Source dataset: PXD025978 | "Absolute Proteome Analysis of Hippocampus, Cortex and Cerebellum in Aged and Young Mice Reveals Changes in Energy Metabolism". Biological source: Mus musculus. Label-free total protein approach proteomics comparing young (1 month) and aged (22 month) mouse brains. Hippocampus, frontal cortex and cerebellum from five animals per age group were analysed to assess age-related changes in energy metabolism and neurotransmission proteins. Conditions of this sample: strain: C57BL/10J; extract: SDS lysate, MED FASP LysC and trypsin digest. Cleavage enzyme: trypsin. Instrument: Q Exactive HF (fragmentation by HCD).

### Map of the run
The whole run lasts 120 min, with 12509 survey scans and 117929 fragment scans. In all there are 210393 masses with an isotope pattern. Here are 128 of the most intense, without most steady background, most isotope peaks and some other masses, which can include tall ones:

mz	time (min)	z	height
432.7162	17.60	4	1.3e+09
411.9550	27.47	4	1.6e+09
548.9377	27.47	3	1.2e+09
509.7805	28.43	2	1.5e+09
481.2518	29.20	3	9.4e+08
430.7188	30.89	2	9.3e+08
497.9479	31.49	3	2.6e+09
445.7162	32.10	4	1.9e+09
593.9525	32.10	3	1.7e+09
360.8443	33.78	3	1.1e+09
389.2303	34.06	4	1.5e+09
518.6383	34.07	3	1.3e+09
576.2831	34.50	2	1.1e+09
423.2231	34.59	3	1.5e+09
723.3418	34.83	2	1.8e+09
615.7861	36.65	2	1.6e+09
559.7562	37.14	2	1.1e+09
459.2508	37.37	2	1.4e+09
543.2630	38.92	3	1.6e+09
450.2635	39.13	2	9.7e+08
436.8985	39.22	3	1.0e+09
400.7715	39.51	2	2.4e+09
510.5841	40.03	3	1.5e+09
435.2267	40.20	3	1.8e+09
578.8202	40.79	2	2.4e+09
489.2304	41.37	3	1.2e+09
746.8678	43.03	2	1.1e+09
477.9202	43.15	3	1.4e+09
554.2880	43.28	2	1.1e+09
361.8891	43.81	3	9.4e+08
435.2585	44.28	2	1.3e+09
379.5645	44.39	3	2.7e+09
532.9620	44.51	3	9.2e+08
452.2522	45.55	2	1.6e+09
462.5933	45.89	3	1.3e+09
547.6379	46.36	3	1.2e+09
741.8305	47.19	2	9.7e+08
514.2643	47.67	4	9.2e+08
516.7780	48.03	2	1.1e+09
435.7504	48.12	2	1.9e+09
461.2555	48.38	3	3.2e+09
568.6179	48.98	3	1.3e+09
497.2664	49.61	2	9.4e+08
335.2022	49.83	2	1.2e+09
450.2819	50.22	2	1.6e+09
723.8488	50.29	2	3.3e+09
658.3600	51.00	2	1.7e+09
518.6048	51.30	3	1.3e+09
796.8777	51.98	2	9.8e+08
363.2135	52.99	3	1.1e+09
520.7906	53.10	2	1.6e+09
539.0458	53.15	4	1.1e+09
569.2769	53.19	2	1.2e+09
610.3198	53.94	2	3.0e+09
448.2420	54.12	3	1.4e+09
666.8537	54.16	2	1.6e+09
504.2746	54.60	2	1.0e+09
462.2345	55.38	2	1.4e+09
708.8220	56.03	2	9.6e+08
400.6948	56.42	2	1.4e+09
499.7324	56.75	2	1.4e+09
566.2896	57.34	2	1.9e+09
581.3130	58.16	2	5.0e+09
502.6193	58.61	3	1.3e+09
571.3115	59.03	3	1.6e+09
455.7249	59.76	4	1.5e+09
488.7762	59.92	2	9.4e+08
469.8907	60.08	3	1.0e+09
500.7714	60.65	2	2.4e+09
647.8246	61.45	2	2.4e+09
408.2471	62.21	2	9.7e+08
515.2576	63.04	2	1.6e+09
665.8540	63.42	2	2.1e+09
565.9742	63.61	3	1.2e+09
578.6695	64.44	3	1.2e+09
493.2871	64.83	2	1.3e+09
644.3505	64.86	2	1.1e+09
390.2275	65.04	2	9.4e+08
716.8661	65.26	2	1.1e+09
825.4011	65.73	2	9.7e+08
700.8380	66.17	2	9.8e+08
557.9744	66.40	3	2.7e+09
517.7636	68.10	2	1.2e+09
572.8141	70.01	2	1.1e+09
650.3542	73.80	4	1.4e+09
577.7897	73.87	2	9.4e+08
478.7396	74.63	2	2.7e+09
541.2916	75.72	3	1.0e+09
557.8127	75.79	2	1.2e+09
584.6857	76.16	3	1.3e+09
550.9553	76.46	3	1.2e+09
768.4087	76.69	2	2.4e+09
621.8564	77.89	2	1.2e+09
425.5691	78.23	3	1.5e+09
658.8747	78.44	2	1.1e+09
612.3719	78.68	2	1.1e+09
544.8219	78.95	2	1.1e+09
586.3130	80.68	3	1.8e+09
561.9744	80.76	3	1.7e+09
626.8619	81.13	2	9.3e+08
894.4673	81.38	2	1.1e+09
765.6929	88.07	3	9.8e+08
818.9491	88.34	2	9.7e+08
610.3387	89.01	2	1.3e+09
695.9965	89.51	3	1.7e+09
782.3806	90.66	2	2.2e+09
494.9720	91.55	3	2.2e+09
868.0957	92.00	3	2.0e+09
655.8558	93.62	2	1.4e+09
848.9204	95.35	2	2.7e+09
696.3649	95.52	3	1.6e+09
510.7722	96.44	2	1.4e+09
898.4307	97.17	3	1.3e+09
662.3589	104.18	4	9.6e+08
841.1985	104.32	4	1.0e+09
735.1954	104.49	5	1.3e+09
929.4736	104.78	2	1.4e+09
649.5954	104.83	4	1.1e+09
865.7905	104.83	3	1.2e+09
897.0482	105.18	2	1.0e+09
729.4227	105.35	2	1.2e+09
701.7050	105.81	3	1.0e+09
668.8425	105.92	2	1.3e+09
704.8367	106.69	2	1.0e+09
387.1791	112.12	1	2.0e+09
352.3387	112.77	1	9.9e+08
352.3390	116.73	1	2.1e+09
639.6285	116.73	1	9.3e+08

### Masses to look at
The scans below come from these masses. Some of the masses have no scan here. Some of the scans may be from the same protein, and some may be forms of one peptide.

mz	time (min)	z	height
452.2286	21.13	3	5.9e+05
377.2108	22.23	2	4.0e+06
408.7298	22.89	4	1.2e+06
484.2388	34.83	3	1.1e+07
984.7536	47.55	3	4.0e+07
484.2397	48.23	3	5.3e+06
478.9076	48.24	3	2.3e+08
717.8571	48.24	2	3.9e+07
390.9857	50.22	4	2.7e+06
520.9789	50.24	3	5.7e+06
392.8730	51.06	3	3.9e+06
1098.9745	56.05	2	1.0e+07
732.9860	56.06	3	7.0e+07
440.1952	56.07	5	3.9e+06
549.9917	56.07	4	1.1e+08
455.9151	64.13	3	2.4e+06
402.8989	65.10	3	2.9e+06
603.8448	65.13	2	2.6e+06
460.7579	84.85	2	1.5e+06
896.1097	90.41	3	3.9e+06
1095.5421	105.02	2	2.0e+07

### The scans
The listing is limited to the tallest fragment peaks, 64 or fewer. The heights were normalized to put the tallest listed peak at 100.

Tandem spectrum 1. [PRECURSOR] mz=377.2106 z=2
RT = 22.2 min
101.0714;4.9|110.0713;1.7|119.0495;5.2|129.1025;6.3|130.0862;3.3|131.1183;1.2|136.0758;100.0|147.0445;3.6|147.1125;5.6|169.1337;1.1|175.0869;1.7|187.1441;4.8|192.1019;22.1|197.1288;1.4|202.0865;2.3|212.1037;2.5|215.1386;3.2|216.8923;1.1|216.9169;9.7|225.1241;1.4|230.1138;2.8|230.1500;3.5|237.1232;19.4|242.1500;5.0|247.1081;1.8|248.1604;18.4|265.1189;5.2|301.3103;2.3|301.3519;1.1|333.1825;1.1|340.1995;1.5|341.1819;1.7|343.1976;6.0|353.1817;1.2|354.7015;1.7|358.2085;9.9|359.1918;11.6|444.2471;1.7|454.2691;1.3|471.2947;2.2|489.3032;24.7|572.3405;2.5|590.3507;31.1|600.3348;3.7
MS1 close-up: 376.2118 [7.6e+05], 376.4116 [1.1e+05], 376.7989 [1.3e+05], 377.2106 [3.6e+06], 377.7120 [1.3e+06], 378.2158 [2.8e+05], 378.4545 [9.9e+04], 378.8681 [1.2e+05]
Likeliest peptide: unidentified

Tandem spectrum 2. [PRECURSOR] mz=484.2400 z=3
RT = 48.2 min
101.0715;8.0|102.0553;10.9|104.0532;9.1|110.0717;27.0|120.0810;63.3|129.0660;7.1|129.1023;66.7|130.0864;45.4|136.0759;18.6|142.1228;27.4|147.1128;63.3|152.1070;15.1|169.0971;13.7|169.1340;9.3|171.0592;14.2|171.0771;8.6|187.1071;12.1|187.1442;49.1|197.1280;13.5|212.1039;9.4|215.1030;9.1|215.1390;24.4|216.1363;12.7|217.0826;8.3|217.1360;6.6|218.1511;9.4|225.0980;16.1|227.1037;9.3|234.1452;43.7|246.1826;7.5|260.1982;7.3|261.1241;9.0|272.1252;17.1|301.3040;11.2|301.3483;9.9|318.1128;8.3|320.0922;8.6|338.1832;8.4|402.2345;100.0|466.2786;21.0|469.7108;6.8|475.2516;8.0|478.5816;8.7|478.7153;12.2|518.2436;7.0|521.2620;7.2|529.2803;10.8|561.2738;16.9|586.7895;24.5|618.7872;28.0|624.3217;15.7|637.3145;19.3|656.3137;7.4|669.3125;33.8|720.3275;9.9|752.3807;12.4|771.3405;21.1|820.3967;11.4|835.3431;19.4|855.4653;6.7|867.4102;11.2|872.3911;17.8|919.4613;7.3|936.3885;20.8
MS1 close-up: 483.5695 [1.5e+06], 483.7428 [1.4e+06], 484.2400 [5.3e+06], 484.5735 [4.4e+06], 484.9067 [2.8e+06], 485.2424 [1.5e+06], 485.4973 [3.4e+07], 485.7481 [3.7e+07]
Likeliest peptide: LTDCVVM[+15.9949]RDPASK (very strong)
Identified fragments: 147.1128 (y1), 234.1452 (y2), 402.2345 (y4), 820.3967 (y7), 919.4613 (y8), 561.2738 (y10++), 618.7872 (y11++), 669.3125 (y12++), 215.1390 (b2), 129.1023 (y1-H2O), 130.0864 (y1-NH3), 216.1363 (y2-H2O), 855.4653 (y8-CH4SO), 529.2803 (y10-CH4SO++), 586.7895 (y11-CH4SO++), 637.3145 (y12-CH4SO++), 197.1280 (b2-H2O), 187.1442 (a2), 318.1128 (internal DCV), 320.0922 (internal TDC), 104.0532 (imm(M))

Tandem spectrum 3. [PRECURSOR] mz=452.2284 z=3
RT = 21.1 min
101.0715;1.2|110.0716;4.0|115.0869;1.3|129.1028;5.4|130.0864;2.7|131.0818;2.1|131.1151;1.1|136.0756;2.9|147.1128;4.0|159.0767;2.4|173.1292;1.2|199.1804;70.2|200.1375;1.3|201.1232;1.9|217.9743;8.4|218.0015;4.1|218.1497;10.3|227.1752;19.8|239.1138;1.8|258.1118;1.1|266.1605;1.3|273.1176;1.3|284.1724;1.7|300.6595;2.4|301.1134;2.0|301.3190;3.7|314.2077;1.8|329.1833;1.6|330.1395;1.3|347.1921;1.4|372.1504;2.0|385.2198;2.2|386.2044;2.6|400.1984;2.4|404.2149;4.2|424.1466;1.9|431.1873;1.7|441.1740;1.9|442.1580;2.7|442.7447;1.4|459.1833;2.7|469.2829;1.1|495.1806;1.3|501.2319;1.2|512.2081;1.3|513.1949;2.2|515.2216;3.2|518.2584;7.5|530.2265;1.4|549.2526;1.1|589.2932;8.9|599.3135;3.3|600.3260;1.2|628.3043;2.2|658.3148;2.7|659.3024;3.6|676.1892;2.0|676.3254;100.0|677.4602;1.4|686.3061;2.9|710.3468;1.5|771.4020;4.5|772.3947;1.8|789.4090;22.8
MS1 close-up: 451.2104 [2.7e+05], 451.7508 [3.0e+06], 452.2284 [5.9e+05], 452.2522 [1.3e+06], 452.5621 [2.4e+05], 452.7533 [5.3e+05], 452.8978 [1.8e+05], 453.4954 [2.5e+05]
Likeliest peptide: DQRDLQDVTHK (strong)
Identified fragments: 147.1128 (y1), 284.1724 (y2), 385.2198 (y3), 599.3135 (y5), 400.1984 (b3), 515.2216 (b4), 258.1118 (b4++), 628.3043 (b5), 129.1028 (y1-H2O), 130.0864 (y1-NH3), 266.1605 (y2-H2O), 710.3468 (y6-NH3), 101.0715 (imm(Q)), 110.0716 (imm(H))
Another precursor seems to contribute: ILSANGEAK (2+), giving 218.1497 (y2), 227.1752 (b2), 314.2077 (b3), 347.1921 (y3), 404.2149 (y4), 518.2584 (y5), 589.2932 (y6), 676.3254 (y7), 789.4090 (y8)

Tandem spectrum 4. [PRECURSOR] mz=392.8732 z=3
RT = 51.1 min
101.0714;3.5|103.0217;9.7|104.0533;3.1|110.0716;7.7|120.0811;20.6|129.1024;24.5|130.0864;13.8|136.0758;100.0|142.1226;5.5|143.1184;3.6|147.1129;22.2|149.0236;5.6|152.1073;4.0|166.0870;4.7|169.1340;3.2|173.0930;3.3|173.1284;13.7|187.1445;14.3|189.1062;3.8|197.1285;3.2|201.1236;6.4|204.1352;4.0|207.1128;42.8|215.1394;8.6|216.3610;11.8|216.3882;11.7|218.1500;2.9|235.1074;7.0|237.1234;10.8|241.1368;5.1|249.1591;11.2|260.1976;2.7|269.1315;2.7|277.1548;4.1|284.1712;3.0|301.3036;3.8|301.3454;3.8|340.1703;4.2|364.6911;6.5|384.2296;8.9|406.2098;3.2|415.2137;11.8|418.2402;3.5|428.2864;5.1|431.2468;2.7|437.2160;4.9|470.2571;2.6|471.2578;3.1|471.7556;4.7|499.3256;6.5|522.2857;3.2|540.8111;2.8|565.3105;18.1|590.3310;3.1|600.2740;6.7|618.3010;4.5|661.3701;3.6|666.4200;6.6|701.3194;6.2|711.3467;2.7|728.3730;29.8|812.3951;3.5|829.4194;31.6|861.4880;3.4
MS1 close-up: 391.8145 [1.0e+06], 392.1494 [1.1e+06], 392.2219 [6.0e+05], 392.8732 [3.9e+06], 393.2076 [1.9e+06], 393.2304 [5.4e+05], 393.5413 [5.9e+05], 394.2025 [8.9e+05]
Likeliest peptide: AYLTYFRDK (very strong)
Identified fragments: 147.1129 (y1), 418.2402 (y3), 565.3105 (y4), 728.3730 (y5), 364.6911 (y5++), 829.4194 (y6), 415.2137 (y6++), 471.7556 (y7++), 235.1074 (b2), 129.1024 (y1-H2O), 130.0864 (y1-NH3), 711.3467 (y5-NH3), 812.3951 (y6-NH3), 406.2098 (y6-H2O++), 207.1128 (a2), 187.1445 (internal LT-CO), 197.1285 (internal LT-H2O), 215.1394 (internal LT), 249.1591 (internal YL-CO), 277.1548 (internal YL), 120.0811 (imm(F)), 136.0758 (imm(Y))

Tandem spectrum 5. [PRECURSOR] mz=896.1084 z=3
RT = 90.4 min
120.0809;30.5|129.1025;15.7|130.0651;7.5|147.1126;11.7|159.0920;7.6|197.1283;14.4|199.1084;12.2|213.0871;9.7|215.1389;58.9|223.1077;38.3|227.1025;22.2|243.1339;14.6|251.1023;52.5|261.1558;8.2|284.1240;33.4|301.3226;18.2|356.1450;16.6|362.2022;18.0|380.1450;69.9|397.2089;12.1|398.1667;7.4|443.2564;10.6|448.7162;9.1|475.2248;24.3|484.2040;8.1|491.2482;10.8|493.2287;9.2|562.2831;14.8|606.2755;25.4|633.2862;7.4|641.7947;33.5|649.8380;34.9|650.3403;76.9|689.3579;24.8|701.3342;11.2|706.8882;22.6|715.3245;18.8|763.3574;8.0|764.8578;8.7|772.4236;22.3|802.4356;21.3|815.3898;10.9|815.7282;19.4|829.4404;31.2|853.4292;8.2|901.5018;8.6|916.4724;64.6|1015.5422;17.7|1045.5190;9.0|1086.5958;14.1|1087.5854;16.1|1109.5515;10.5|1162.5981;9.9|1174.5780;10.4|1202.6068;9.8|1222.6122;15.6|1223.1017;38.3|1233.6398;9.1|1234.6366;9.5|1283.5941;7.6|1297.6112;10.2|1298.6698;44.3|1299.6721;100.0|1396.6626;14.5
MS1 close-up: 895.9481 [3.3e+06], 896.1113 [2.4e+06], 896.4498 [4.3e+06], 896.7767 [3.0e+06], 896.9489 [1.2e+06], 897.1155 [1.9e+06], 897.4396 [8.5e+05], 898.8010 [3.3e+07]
Likeliest peptide: ELPEEQQQRWEAFVSGPLAETNK (very strong)
Identified fragments: 147.1126 (y1), 261.1558 (y2), 362.2022 (y3), 491.2482 (y4), 562.2831 (y5), 772.4236 (y7), 829.4404 (y8), 916.4724 (y9), 1015.5422 (y10), 1162.5981 (y11), 1233.6398 (y12), 1109.5515 (y19++), 1222.6122 (y21++), 243.1339 (b2), 129.1025 (y1-H2O), 215.1389 (a2), 356.1450 (internal PEE), 484.2040 (internal PEEQ), 120.0809 (imm(F)), 159.0920 (imm(W)), 1234.6366 (y12 isotope)

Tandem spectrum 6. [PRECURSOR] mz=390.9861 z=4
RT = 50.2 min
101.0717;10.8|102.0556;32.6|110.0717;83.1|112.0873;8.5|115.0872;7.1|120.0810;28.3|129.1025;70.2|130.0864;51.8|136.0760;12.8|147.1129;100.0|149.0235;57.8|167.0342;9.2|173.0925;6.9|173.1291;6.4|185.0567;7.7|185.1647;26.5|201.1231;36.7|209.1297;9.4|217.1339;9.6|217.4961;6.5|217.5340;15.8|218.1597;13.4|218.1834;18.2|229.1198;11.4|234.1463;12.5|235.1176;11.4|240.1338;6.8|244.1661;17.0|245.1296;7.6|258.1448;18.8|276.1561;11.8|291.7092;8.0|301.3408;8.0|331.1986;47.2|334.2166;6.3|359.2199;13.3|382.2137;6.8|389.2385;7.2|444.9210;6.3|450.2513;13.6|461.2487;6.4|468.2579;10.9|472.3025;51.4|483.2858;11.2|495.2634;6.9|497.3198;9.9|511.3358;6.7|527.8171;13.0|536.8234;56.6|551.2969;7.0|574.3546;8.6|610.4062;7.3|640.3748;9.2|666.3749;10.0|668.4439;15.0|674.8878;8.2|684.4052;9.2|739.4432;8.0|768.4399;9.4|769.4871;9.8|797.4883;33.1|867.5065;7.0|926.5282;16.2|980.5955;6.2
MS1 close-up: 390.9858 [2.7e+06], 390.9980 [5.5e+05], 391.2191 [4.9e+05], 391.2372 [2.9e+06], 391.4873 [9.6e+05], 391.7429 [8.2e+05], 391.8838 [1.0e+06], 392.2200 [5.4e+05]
Likeliest peptide: IVQRLIEQIHPSK (very strong)
Identified fragments: 147.1129 (y1), 234.1463 (y2), 331.1986 (y3), 468.2579 (y4), 674.8878 (y11++), 483.2858 (y12+++), 497.3198 (b4), 610.4062 (b5), 980.5955 (b8), 129.1025 (y1-H2O), 130.0864 (y1-NH3), 450.2513 (y4-H2O), 666.3749 (y11-NH3++), 185.1647 (a2), 511.3358 (internal QRLI), 101.0717 (imm(Q)), 102.0556 (imm(E)), 110.0717 (imm(H)), 112.0873 (imm(R-NH3))

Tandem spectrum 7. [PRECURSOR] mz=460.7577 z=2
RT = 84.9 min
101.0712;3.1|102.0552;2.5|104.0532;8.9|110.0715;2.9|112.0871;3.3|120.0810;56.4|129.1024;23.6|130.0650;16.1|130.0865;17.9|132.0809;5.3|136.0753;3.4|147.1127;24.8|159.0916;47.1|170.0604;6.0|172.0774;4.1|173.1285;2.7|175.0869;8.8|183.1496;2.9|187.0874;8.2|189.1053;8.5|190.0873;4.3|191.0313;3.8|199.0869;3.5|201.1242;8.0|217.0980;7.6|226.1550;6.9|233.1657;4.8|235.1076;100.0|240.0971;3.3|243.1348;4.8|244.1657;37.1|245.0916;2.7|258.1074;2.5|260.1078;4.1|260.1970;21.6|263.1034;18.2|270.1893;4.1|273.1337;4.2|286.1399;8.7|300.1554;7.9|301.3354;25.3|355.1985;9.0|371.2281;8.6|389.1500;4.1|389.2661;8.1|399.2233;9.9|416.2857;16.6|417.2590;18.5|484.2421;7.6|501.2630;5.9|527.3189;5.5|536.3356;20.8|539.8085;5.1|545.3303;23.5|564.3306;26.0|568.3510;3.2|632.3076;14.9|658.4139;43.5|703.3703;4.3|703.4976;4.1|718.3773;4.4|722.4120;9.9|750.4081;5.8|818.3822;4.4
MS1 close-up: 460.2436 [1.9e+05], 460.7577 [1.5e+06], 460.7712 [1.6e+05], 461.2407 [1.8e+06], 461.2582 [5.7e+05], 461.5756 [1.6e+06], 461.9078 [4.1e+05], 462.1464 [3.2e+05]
Likeliest peptide: DFLEGVIK (very strong)
Identified fragments: 147.1127 (y1), 260.1970 (y2), 416.2857 (y4), 545.3303 (y5), 658.4139 (y6), 263.1034 (b2), 129.1024 (y1-H2O), 130.0865 (y1-NH3), 527.3189 (y5-H2O), 245.0916 (b2-H2O), 235.1076 (a2), 243.1348 (internal LE), 286.1399 (internal EGV), 300.1554 (internal LEG), 399.2233 (internal LEGV), 102.0552 (imm(E)), 120.0810 (imm(F))
Another precursor seems to contribute: RLFFWMQEPK (3+), giving 244.1657 (y2), 417.2590 (b3), 501.2630 (y4), 564.3306 (b4), 632.3076 (y5), 750.4081 (b5), 818.3822 (y6)

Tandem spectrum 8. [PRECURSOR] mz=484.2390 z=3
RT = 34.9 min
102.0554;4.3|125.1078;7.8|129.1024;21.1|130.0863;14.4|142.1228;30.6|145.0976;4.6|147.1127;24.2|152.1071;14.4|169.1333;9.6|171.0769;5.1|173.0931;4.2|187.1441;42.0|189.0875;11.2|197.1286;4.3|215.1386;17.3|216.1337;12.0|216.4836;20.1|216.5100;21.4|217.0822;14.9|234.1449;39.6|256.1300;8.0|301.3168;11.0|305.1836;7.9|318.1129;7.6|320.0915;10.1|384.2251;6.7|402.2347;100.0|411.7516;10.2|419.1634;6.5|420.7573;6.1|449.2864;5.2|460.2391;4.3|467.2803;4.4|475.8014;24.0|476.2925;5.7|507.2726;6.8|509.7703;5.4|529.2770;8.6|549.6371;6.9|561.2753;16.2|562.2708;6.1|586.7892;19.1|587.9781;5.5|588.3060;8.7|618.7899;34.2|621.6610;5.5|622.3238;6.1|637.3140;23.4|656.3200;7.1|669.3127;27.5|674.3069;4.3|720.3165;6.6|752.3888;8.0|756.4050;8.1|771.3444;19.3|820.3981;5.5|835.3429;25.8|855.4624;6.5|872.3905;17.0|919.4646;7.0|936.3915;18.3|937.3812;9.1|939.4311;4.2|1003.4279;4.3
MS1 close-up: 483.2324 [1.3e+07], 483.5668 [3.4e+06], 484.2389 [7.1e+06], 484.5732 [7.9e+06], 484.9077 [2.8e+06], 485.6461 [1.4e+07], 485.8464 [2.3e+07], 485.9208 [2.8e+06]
The same precursor as scan 2, but 13 min earlier. Shared peaks include scan 2's y1, y2, y4, y7, y8, y10++, y11++ and y12++.
Likeliest peptide: LTDCVVM[+15.9949]RDPASK (very strong)
Identified fragments: 147.1127 (y1), 234.1449 (y2), 305.1836 (y3), 402.2347 (y4), 820.3981 (y7), 919.4646 (y8), 460.2391 (y8++), 509.7703 (y9++), 561.2753 (y10++), 618.7899 (y11++), 669.3127 (y12++), 215.1386 (b2), 129.1024 (y1-H2O), 130.0863 (y1-NH3), 216.1337 (y2-H2O), 384.2251 (y4-H2O), 756.4050 (y7-CH4SO), 855.4624 (y8-CH4SO), 529.2770 (y10-CH4SO++), 586.7892 (y11-CH4SO++), 637.3140 (y12-CH4SO++), 197.1286 (b2-H2O), 187.1441 (a2), 189.0875 (internal TD-CO), 217.0822 (internal TD), 256.1300 (internal PAS), 318.1129 (internal DCV), 320.0915 (internal TDC)

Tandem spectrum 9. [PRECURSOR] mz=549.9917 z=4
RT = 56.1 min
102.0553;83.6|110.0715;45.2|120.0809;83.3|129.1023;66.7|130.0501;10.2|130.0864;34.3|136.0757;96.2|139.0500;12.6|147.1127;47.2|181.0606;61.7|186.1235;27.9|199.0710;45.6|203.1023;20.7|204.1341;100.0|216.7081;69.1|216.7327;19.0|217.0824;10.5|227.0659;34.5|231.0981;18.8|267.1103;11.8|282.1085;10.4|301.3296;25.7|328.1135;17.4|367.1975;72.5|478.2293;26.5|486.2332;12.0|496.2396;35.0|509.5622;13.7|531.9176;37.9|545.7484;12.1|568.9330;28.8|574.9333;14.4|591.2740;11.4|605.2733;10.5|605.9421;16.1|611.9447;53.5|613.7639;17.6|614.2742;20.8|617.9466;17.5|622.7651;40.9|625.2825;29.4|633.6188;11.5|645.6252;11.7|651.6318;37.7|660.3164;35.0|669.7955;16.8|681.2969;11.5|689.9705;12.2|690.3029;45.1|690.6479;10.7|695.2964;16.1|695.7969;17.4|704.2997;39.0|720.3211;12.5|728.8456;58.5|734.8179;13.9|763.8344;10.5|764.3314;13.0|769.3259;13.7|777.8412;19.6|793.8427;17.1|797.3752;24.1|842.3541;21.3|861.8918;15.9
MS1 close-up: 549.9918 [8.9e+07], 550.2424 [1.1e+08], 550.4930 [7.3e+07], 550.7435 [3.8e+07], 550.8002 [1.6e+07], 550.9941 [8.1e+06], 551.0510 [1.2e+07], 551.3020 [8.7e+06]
Likeliest peptide: EDTEEHHLRDYFEEYGK (very strong)
Identified fragments: 147.1127 (y1), 204.1341 (y2), 367.1975 (y3), 496.2396 (y4), 625.2825 (y5), 660.3164 (y10++), 728.8456 (y11++), 486.2332 (y11+++), 797.3752 (y12++), 531.9176 (y12+++), 861.8918 (y13++), 574.9333 (y13+++), 617.9466 (y14+++), 651.6318 (y15+++), 689.9705 (y16+++), 129.1023 (y1-H2O), 130.0864 (y1-NH3), 186.1235 (y2-H2O), 478.2293 (y4-H2O), 227.0659 (b2-H2O), 328.1135 (b3-H2O), 622.7651 (b10-H2O++), 704.2997 (b11-H2O++), 842.3541 (b13-H2O++), 102.0553 (a1), 217.0824 (a2), 203.1023 (internal TE-CO), 231.0981 (internal TE), 267.1103 (internal EH), 110.0715 (imm(H)), 120.0809 (imm(F)), 136.0757 (imm(Y))

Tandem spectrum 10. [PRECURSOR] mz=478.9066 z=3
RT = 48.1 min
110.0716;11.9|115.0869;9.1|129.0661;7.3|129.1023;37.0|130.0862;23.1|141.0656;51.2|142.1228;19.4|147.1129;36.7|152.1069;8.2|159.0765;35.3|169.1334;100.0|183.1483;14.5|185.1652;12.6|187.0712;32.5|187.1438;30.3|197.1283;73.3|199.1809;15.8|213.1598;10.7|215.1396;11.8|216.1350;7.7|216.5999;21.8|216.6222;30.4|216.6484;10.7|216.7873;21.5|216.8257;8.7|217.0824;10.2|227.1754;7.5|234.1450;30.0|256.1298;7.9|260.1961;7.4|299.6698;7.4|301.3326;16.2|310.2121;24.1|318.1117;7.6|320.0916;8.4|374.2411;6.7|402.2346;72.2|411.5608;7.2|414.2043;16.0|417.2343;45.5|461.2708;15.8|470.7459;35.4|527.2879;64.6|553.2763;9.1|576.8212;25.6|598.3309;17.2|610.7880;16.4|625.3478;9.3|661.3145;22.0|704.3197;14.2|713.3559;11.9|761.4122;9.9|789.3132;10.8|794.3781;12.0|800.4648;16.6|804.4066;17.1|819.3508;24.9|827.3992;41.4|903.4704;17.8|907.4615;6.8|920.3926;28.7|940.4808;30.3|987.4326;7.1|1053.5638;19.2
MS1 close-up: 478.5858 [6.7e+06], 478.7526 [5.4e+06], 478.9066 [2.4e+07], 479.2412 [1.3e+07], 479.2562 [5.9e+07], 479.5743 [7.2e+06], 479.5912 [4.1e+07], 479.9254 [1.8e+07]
Compared with scan 8, this peptide measures about 16.00 Da lighter. Recurring here: scan 8's b2, y1, y2 and y4. Moved by the same mass, divided by the ion's charge: scan 8's y7 to 804.4066, y8 to 903.4704, y10++ to 553.2763, y11++ to 610.7880, y12++ to 661.3145.
Likeliest peptide: LTDCVVMRDPASK (very strong)
Identified fragments: 147.1129 (y1), 234.1450 (y2), 402.2346 (y4), 804.4066 (y7), 903.4704 (y8), 553.2763 (y10++), 610.7880 (y11++), 661.3145 (y12++), 215.1396 (b2), 129.1023 (y1-H2O), 130.0862 (y1-NH3), 216.1350 (y2-H2O), 197.1283 (b2-H2O), 187.1438 (a2), 256.1298 (internal PAS), 318.1117 (internal DCV), 320.0916 (internal TDC)

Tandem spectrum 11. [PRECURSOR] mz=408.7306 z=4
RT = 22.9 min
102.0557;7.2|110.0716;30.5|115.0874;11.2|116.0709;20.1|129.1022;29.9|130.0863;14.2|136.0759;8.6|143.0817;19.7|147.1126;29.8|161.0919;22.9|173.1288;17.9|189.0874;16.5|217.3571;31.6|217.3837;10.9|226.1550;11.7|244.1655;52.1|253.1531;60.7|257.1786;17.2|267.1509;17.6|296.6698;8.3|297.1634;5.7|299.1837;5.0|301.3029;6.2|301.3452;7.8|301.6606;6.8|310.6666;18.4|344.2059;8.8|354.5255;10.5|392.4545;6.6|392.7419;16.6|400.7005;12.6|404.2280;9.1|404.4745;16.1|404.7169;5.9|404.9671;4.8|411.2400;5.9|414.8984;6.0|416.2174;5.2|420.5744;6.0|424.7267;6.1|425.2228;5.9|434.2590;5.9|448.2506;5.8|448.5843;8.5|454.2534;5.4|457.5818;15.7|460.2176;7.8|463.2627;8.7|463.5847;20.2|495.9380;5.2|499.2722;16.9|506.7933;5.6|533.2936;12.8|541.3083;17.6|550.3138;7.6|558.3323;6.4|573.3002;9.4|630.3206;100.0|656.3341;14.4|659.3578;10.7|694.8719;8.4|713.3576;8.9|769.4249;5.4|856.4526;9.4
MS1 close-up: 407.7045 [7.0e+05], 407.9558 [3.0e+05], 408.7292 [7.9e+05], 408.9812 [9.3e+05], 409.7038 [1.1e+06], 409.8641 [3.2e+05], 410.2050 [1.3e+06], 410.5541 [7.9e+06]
Likeliest peptide: AARPHSIDGRVVEPK (very strong)
Identified fragments: 147.1126 (y1), 244.1655 (y2), 392.7419 (y7++), 506.7933 (y9++), 550.3138 (y10++), 143.0817 (b2), 299.1837 (b3), 533.2936 (b5), 267.1509 (b5++), 310.6666 (b6++), 424.7267 (b8++), 354.5255 (b10+++), 420.5744 (b12+++), 694.8719 (b13++), 463.5847 (b13+++), 495.9380 (b14+++), 129.1022 (y1-H2O), 130.0863 (y1-NH3), 226.1550 (y2-H2O), 541.3083 (y10-H2O++), 301.6606 (b6-H2O++), 115.0874 (a2), 404.2280 (prec-H2O++++), 404.4745 (prec-NH3++++), 102.0557 (imm(E)), 110.0716 (imm(H))

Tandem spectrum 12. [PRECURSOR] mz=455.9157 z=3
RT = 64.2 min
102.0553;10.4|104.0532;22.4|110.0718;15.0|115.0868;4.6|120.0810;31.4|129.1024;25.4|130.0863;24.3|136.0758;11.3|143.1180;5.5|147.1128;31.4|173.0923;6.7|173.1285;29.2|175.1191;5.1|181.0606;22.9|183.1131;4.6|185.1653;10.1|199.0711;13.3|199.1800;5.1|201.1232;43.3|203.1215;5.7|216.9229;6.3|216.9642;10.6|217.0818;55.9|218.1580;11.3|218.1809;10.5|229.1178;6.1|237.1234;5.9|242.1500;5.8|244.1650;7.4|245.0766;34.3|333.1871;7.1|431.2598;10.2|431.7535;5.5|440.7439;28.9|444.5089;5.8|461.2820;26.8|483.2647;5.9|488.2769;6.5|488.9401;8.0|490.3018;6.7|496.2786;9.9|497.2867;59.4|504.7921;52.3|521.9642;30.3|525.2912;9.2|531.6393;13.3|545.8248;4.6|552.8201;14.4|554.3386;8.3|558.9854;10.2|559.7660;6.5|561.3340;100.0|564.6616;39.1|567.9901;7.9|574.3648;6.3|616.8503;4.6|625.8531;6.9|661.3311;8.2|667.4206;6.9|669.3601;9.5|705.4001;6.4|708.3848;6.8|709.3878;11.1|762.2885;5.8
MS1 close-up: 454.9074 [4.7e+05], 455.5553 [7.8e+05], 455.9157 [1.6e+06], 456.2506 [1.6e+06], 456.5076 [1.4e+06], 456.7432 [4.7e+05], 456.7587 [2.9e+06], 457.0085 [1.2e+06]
Likeliest peptide: DELFRMLSARK (very strong)
Identified fragments: 147.1128 (y1), 461.2820 (y4), 574.3648 (y5), 705.4001 (y6), 431.2598 (y7++), 504.7921 (y8++), 561.3340 (y9++), 625.8531 (y10++), 245.0766 (b2), 661.3311 (b5), 129.1024 (y1-H2O), 130.0863 (y1-NH3), 496.2786 (y8-NH3++), 552.8201 (y9-NH3++), 616.8503 (y10-H2O++), 217.0818 (a2), 173.1285 (internal LS-CO), 183.1131 (internal LS-H2O), 201.1232 (internal LS), 102.0553 (imm(E)), 104.0532 (imm(M)), 120.0810 (imm(F))

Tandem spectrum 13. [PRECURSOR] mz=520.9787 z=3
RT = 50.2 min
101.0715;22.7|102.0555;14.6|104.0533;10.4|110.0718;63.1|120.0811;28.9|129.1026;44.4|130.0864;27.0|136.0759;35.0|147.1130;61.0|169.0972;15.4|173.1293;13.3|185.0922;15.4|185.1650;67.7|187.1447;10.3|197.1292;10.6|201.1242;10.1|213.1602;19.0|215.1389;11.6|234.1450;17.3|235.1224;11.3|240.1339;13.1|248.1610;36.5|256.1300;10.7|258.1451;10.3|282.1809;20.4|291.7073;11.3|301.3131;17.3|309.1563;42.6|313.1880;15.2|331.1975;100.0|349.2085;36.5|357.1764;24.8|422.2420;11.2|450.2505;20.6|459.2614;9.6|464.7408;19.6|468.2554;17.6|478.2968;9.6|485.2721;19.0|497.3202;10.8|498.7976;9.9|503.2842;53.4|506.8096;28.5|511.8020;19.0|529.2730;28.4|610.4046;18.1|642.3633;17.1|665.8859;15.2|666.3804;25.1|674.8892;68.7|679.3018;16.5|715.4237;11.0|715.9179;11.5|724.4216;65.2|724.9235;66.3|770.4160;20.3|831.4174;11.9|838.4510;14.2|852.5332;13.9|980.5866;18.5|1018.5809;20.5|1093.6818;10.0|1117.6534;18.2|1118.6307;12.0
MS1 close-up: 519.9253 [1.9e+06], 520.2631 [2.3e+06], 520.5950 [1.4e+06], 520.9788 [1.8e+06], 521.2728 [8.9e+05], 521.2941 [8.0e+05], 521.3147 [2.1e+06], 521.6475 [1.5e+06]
The same neutral mass as scan 6, at another charge and at about the same time. Recurring here: that scan's b4, b5, b8, y1, y2, y3, y4 and y11++.
Likeliest peptide: IVQRLIEQIHPSK (very strong)
Identified fragments: 147.1130 (y1), 234.1450 (y2), 331.1975 (y3), 468.2554 (y4), 838.4510 (y7), 674.8892 (y11++), 724.4216 (y12++), 213.1602 (b2), 497.3202 (b4), 610.4046 (b5), 852.5332 (b7), 980.5866 (b8), 1093.6818 (b9), 129.1026 (y1-H2O), 130.0864 (y1-NH3), 313.1880 (y3-H2O), 450.2505 (y4-H2O), 665.8859 (y11-H2O++), 666.3804 (y11-NH3++), 715.4237 (y12-H2O++), 185.1650 (a2), 185.0922 (internal PS), 101.0715 (imm(Q)), 102.0555 (imm(E)), 110.0718 (imm(H)), 724.9235 (y12++ isotope)

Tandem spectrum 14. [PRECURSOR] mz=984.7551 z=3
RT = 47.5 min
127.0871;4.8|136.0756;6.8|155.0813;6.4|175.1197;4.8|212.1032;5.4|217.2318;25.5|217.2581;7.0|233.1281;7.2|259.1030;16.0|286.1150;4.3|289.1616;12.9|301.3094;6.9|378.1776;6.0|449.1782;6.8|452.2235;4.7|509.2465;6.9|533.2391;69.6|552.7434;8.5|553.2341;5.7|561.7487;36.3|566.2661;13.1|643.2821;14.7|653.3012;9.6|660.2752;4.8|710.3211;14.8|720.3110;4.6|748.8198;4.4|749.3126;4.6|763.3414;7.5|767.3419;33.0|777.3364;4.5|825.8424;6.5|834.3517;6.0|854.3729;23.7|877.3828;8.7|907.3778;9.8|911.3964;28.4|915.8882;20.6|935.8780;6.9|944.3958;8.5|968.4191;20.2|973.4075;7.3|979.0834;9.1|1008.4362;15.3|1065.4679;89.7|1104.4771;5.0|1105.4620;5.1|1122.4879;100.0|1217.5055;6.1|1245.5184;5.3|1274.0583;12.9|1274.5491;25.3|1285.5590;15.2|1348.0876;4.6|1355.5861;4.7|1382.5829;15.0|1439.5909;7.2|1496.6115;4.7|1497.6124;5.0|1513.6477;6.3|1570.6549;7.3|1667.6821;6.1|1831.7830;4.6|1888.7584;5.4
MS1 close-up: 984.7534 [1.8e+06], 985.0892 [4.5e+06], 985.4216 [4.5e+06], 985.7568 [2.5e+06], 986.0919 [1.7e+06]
Likeliest peptide: SGNFGGSRNMGGPYGGGNYGPGGSGGSGGYGGR (very strong)
Identified fragments: 175.1197 (y1), 289.1616 (y3), 452.2235 (y4), 509.2465 (y5), 566.2661 (y6), 653.3012 (y7), 710.3211 (y8), 767.3419 (y9), 854.3729 (y10), 911.3964 (y11), 968.4191 (y12), 1285.5590 (y15), 643.2821 (y15++), 1513.6477 (y18), 1570.6549 (y19), 1245.5184 (y28++), 1274.0583 (y29++), 259.1030 (b3), 763.3414 (b8), 877.3828 (b9), 1008.4362 (b10), 1065.4679 (b11), 533.2391 (b11++), 1122.4879 (b12), 561.7487 (b12++), 1382.5829 (b14), 1439.5909 (b15), 720.3110 (b15++), 1496.6115 (b16), 748.8198 (b16++), 777.3364 (b17++), 1667.6821 (b18), 834.3517 (b18++), 915.8882 (b19++), 944.3958 (b20++), 1104.4771 (b12-H2O), 1105.4620 (b12-NH3), 552.7434 (b12-H2O++), 553.2341 (b12-NH3++), 825.8424 (b18-NH3++), 907.3778 (b19-NH3++), 935.8780 (b20-NH3++), 979.0834 (prec-NH3+++), 127.0871 (internal GP-CO), 155.0813 (internal GP), 212.1032 (internal GGP), 286.1150 (internal GGGN), 136.0756 (imm(Y)), 1274.5491 (y29++ isotope), 1497.6124 (b16 isotope)

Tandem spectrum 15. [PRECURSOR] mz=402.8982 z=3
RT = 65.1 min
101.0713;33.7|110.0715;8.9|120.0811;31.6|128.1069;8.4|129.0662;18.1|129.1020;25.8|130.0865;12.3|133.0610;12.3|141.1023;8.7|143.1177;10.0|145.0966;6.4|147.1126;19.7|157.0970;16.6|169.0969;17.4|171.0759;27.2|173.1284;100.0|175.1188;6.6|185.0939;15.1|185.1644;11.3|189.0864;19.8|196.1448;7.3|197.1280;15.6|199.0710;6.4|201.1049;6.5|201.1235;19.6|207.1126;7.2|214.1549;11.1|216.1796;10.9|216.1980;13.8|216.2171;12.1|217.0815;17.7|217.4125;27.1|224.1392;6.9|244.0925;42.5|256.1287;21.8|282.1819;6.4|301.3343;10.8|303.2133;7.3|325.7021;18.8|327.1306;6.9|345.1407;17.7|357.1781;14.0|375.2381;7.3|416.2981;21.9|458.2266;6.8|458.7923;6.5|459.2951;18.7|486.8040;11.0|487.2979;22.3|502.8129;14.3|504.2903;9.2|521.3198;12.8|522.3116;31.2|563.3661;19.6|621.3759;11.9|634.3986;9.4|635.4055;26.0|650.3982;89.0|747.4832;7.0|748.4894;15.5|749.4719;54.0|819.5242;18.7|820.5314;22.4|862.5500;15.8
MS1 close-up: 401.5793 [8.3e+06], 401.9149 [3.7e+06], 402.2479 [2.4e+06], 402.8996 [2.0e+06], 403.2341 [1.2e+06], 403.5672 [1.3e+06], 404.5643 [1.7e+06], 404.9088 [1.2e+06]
Likeliest peptide: TDQLVSFLRK (very strong)
Identified fragments: 147.1126 (y1), 303.2133 (y2), 416.2981 (y3), 563.3661 (y4), 650.3982 (y5), 325.7021 (y5++), 749.4719 (y6), 375.2381 (y6++), 862.5500 (y7), 217.0815 (b2), 345.1407 (b3), 458.2266 (b4), 129.1020 (y1-H2O), 130.0865 (y1-NH3), 486.8040 (y8-H2O++), 487.2979 (y8-NH3++), 199.0710 (b2-H2O), 327.1306 (b3-H2O), 189.0864 (a2), 357.1781 (internal DQL), 504.2903 (internal SFLR), 101.0713 (imm(Q)), 120.0811 (imm(F))

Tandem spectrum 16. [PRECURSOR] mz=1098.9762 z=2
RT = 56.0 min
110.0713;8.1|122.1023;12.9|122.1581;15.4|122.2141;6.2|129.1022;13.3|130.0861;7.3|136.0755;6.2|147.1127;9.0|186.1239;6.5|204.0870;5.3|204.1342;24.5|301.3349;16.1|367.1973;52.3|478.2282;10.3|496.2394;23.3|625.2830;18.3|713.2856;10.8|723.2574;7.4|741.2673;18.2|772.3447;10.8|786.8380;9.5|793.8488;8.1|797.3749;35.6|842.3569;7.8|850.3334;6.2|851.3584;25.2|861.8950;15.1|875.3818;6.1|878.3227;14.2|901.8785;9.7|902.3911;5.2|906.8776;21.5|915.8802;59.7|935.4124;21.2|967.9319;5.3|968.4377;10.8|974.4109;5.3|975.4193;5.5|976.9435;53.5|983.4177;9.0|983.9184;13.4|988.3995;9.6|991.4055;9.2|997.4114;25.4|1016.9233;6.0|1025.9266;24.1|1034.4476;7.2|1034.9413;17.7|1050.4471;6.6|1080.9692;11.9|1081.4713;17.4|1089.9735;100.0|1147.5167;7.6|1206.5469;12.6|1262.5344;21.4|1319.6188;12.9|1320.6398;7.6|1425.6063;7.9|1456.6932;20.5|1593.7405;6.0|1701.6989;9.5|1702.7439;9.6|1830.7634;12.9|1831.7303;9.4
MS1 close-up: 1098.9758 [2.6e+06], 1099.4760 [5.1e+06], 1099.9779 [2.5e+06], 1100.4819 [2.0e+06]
The same neutral mass as scan 9, in a different charge state and at about the same time. The peaks in common include scan 9's y1, y2, y3, y4, y5, y12++ and y13++.
Likeliest peptide: EDTEEHHLRDYFEEYGK (very strong)
Identified fragments: 147.1127 (y1), 204.1342 (y2), 367.1973 (y3), 496.2394 (y4), 625.2830 (y5), 772.3447 (y6), 935.4124 (y7), 1050.4471 (y8), 1206.5469 (y9), 1319.6188 (y10), 1456.6932 (y11), 1593.7405 (y12), 797.3749 (y12++), 861.8950 (y13++), 976.9435 (y15++), 1034.4476 (y16++), 741.2673 (b6), 878.3227 (b7), 991.4055 (b8), 1147.5167 (b9), 1262.5344 (b10), 1425.6063 (b11), 786.8380 (b12++), 1701.6989 (b13), 851.3584 (b13++), 1830.7634 (b14), 915.8802 (b14++), 997.4114 (b15++), 1025.9266 (b16++), 129.1022 (y1-H2O), 130.0861 (y1-NH3), 186.1239 (y2-H2O), 478.2282 (y4-H2O), 967.9319 (y15-H2O++), 968.4377 (y15-NH3++), 723.2574 (b6-H2O), 842.3569 (b13-H2O++), 906.8776 (b14-H2O++), 988.3995 (b15-H2O++), 1016.9233 (b16-H2O++), 850.3334 (a7), 1089.9735 (prec-H2O++), 110.0713 (imm(H)), 136.0755 (imm(Y))

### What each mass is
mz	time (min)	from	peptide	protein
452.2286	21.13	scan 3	DQRDLQDVTHK	Dop1a
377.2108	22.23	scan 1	unknown	-
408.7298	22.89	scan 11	AARPHSIDGRVVEPK	Hnrnpa2b1
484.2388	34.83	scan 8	LTDCVVM[+15.9949]RDPASK	Hnrnpa2b1
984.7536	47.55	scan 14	SGNFGGSRNMGGPYGGGNYGPGGSGGSGGYGGR	Hnrnpa2b1
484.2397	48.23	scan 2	LTDCVVM[+15.9949]RDPASK	Hnrnpa2b1
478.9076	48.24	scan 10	LTDCVVMRDPASK	Hnrnpa2b1
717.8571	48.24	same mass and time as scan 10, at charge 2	LTDCVVMRDPASK	Hnrnpa2b1
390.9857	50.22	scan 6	IVQRLIEQIHPSK	Ppp6r1
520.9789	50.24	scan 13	IVQRLIEQIHPSK	Ppp6r1
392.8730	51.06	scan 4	AYLTYFRDK	Pcmtd1
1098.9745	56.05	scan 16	EDTEEHHLRDYFEEYGK	Hnrnpa2b1
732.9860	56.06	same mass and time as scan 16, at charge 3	EDTEEHHLRDYFEEYGK	Hnrnpa2b1
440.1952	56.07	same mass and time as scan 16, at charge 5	EDTEEHHLRDYFEEYGK	Hnrnpa2b1
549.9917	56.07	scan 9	EDTEEHHLRDYFEEYGK	Hnrnpa2b1
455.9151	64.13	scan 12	DELFRMLSARK	Mrpl15
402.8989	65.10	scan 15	TDQLVSFLRK	Ppp6r1
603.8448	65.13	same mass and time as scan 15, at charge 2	TDQLVSFLRK	Ppp6r1
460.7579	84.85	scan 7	DFLEGVIK	Dop1a
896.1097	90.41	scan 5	ELPEEQQQRWEAFVSGPLAETNK	Ppp6r1
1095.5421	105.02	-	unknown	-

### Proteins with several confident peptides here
- Scans 2, 8, 9, 10, 11, 14 and 16: 4 peptides of Heterogeneous nuclear ribonucleoproteins A2/B1 (Hnrnpa2b1, O88569). These scans cover residues 47-59, 80-94, 121-137 and 318-350 of its 353 residues.
- Scans 3 and 7: 2 peptides of Protein DOP1A (Dop1a, Q8BL99). These scans cover residues 1915-1925 and 2391-2398 of its 2399 residues.
- Scans 5, 6, 13 and 15: 3 peptides of Serine/threonine-protein phosphatase 6 regulatory subunit 1 (Ppp6r1, Q7TSI3). These scans cover residues 136-145, 191-203 and 493-515 of its 856 residues.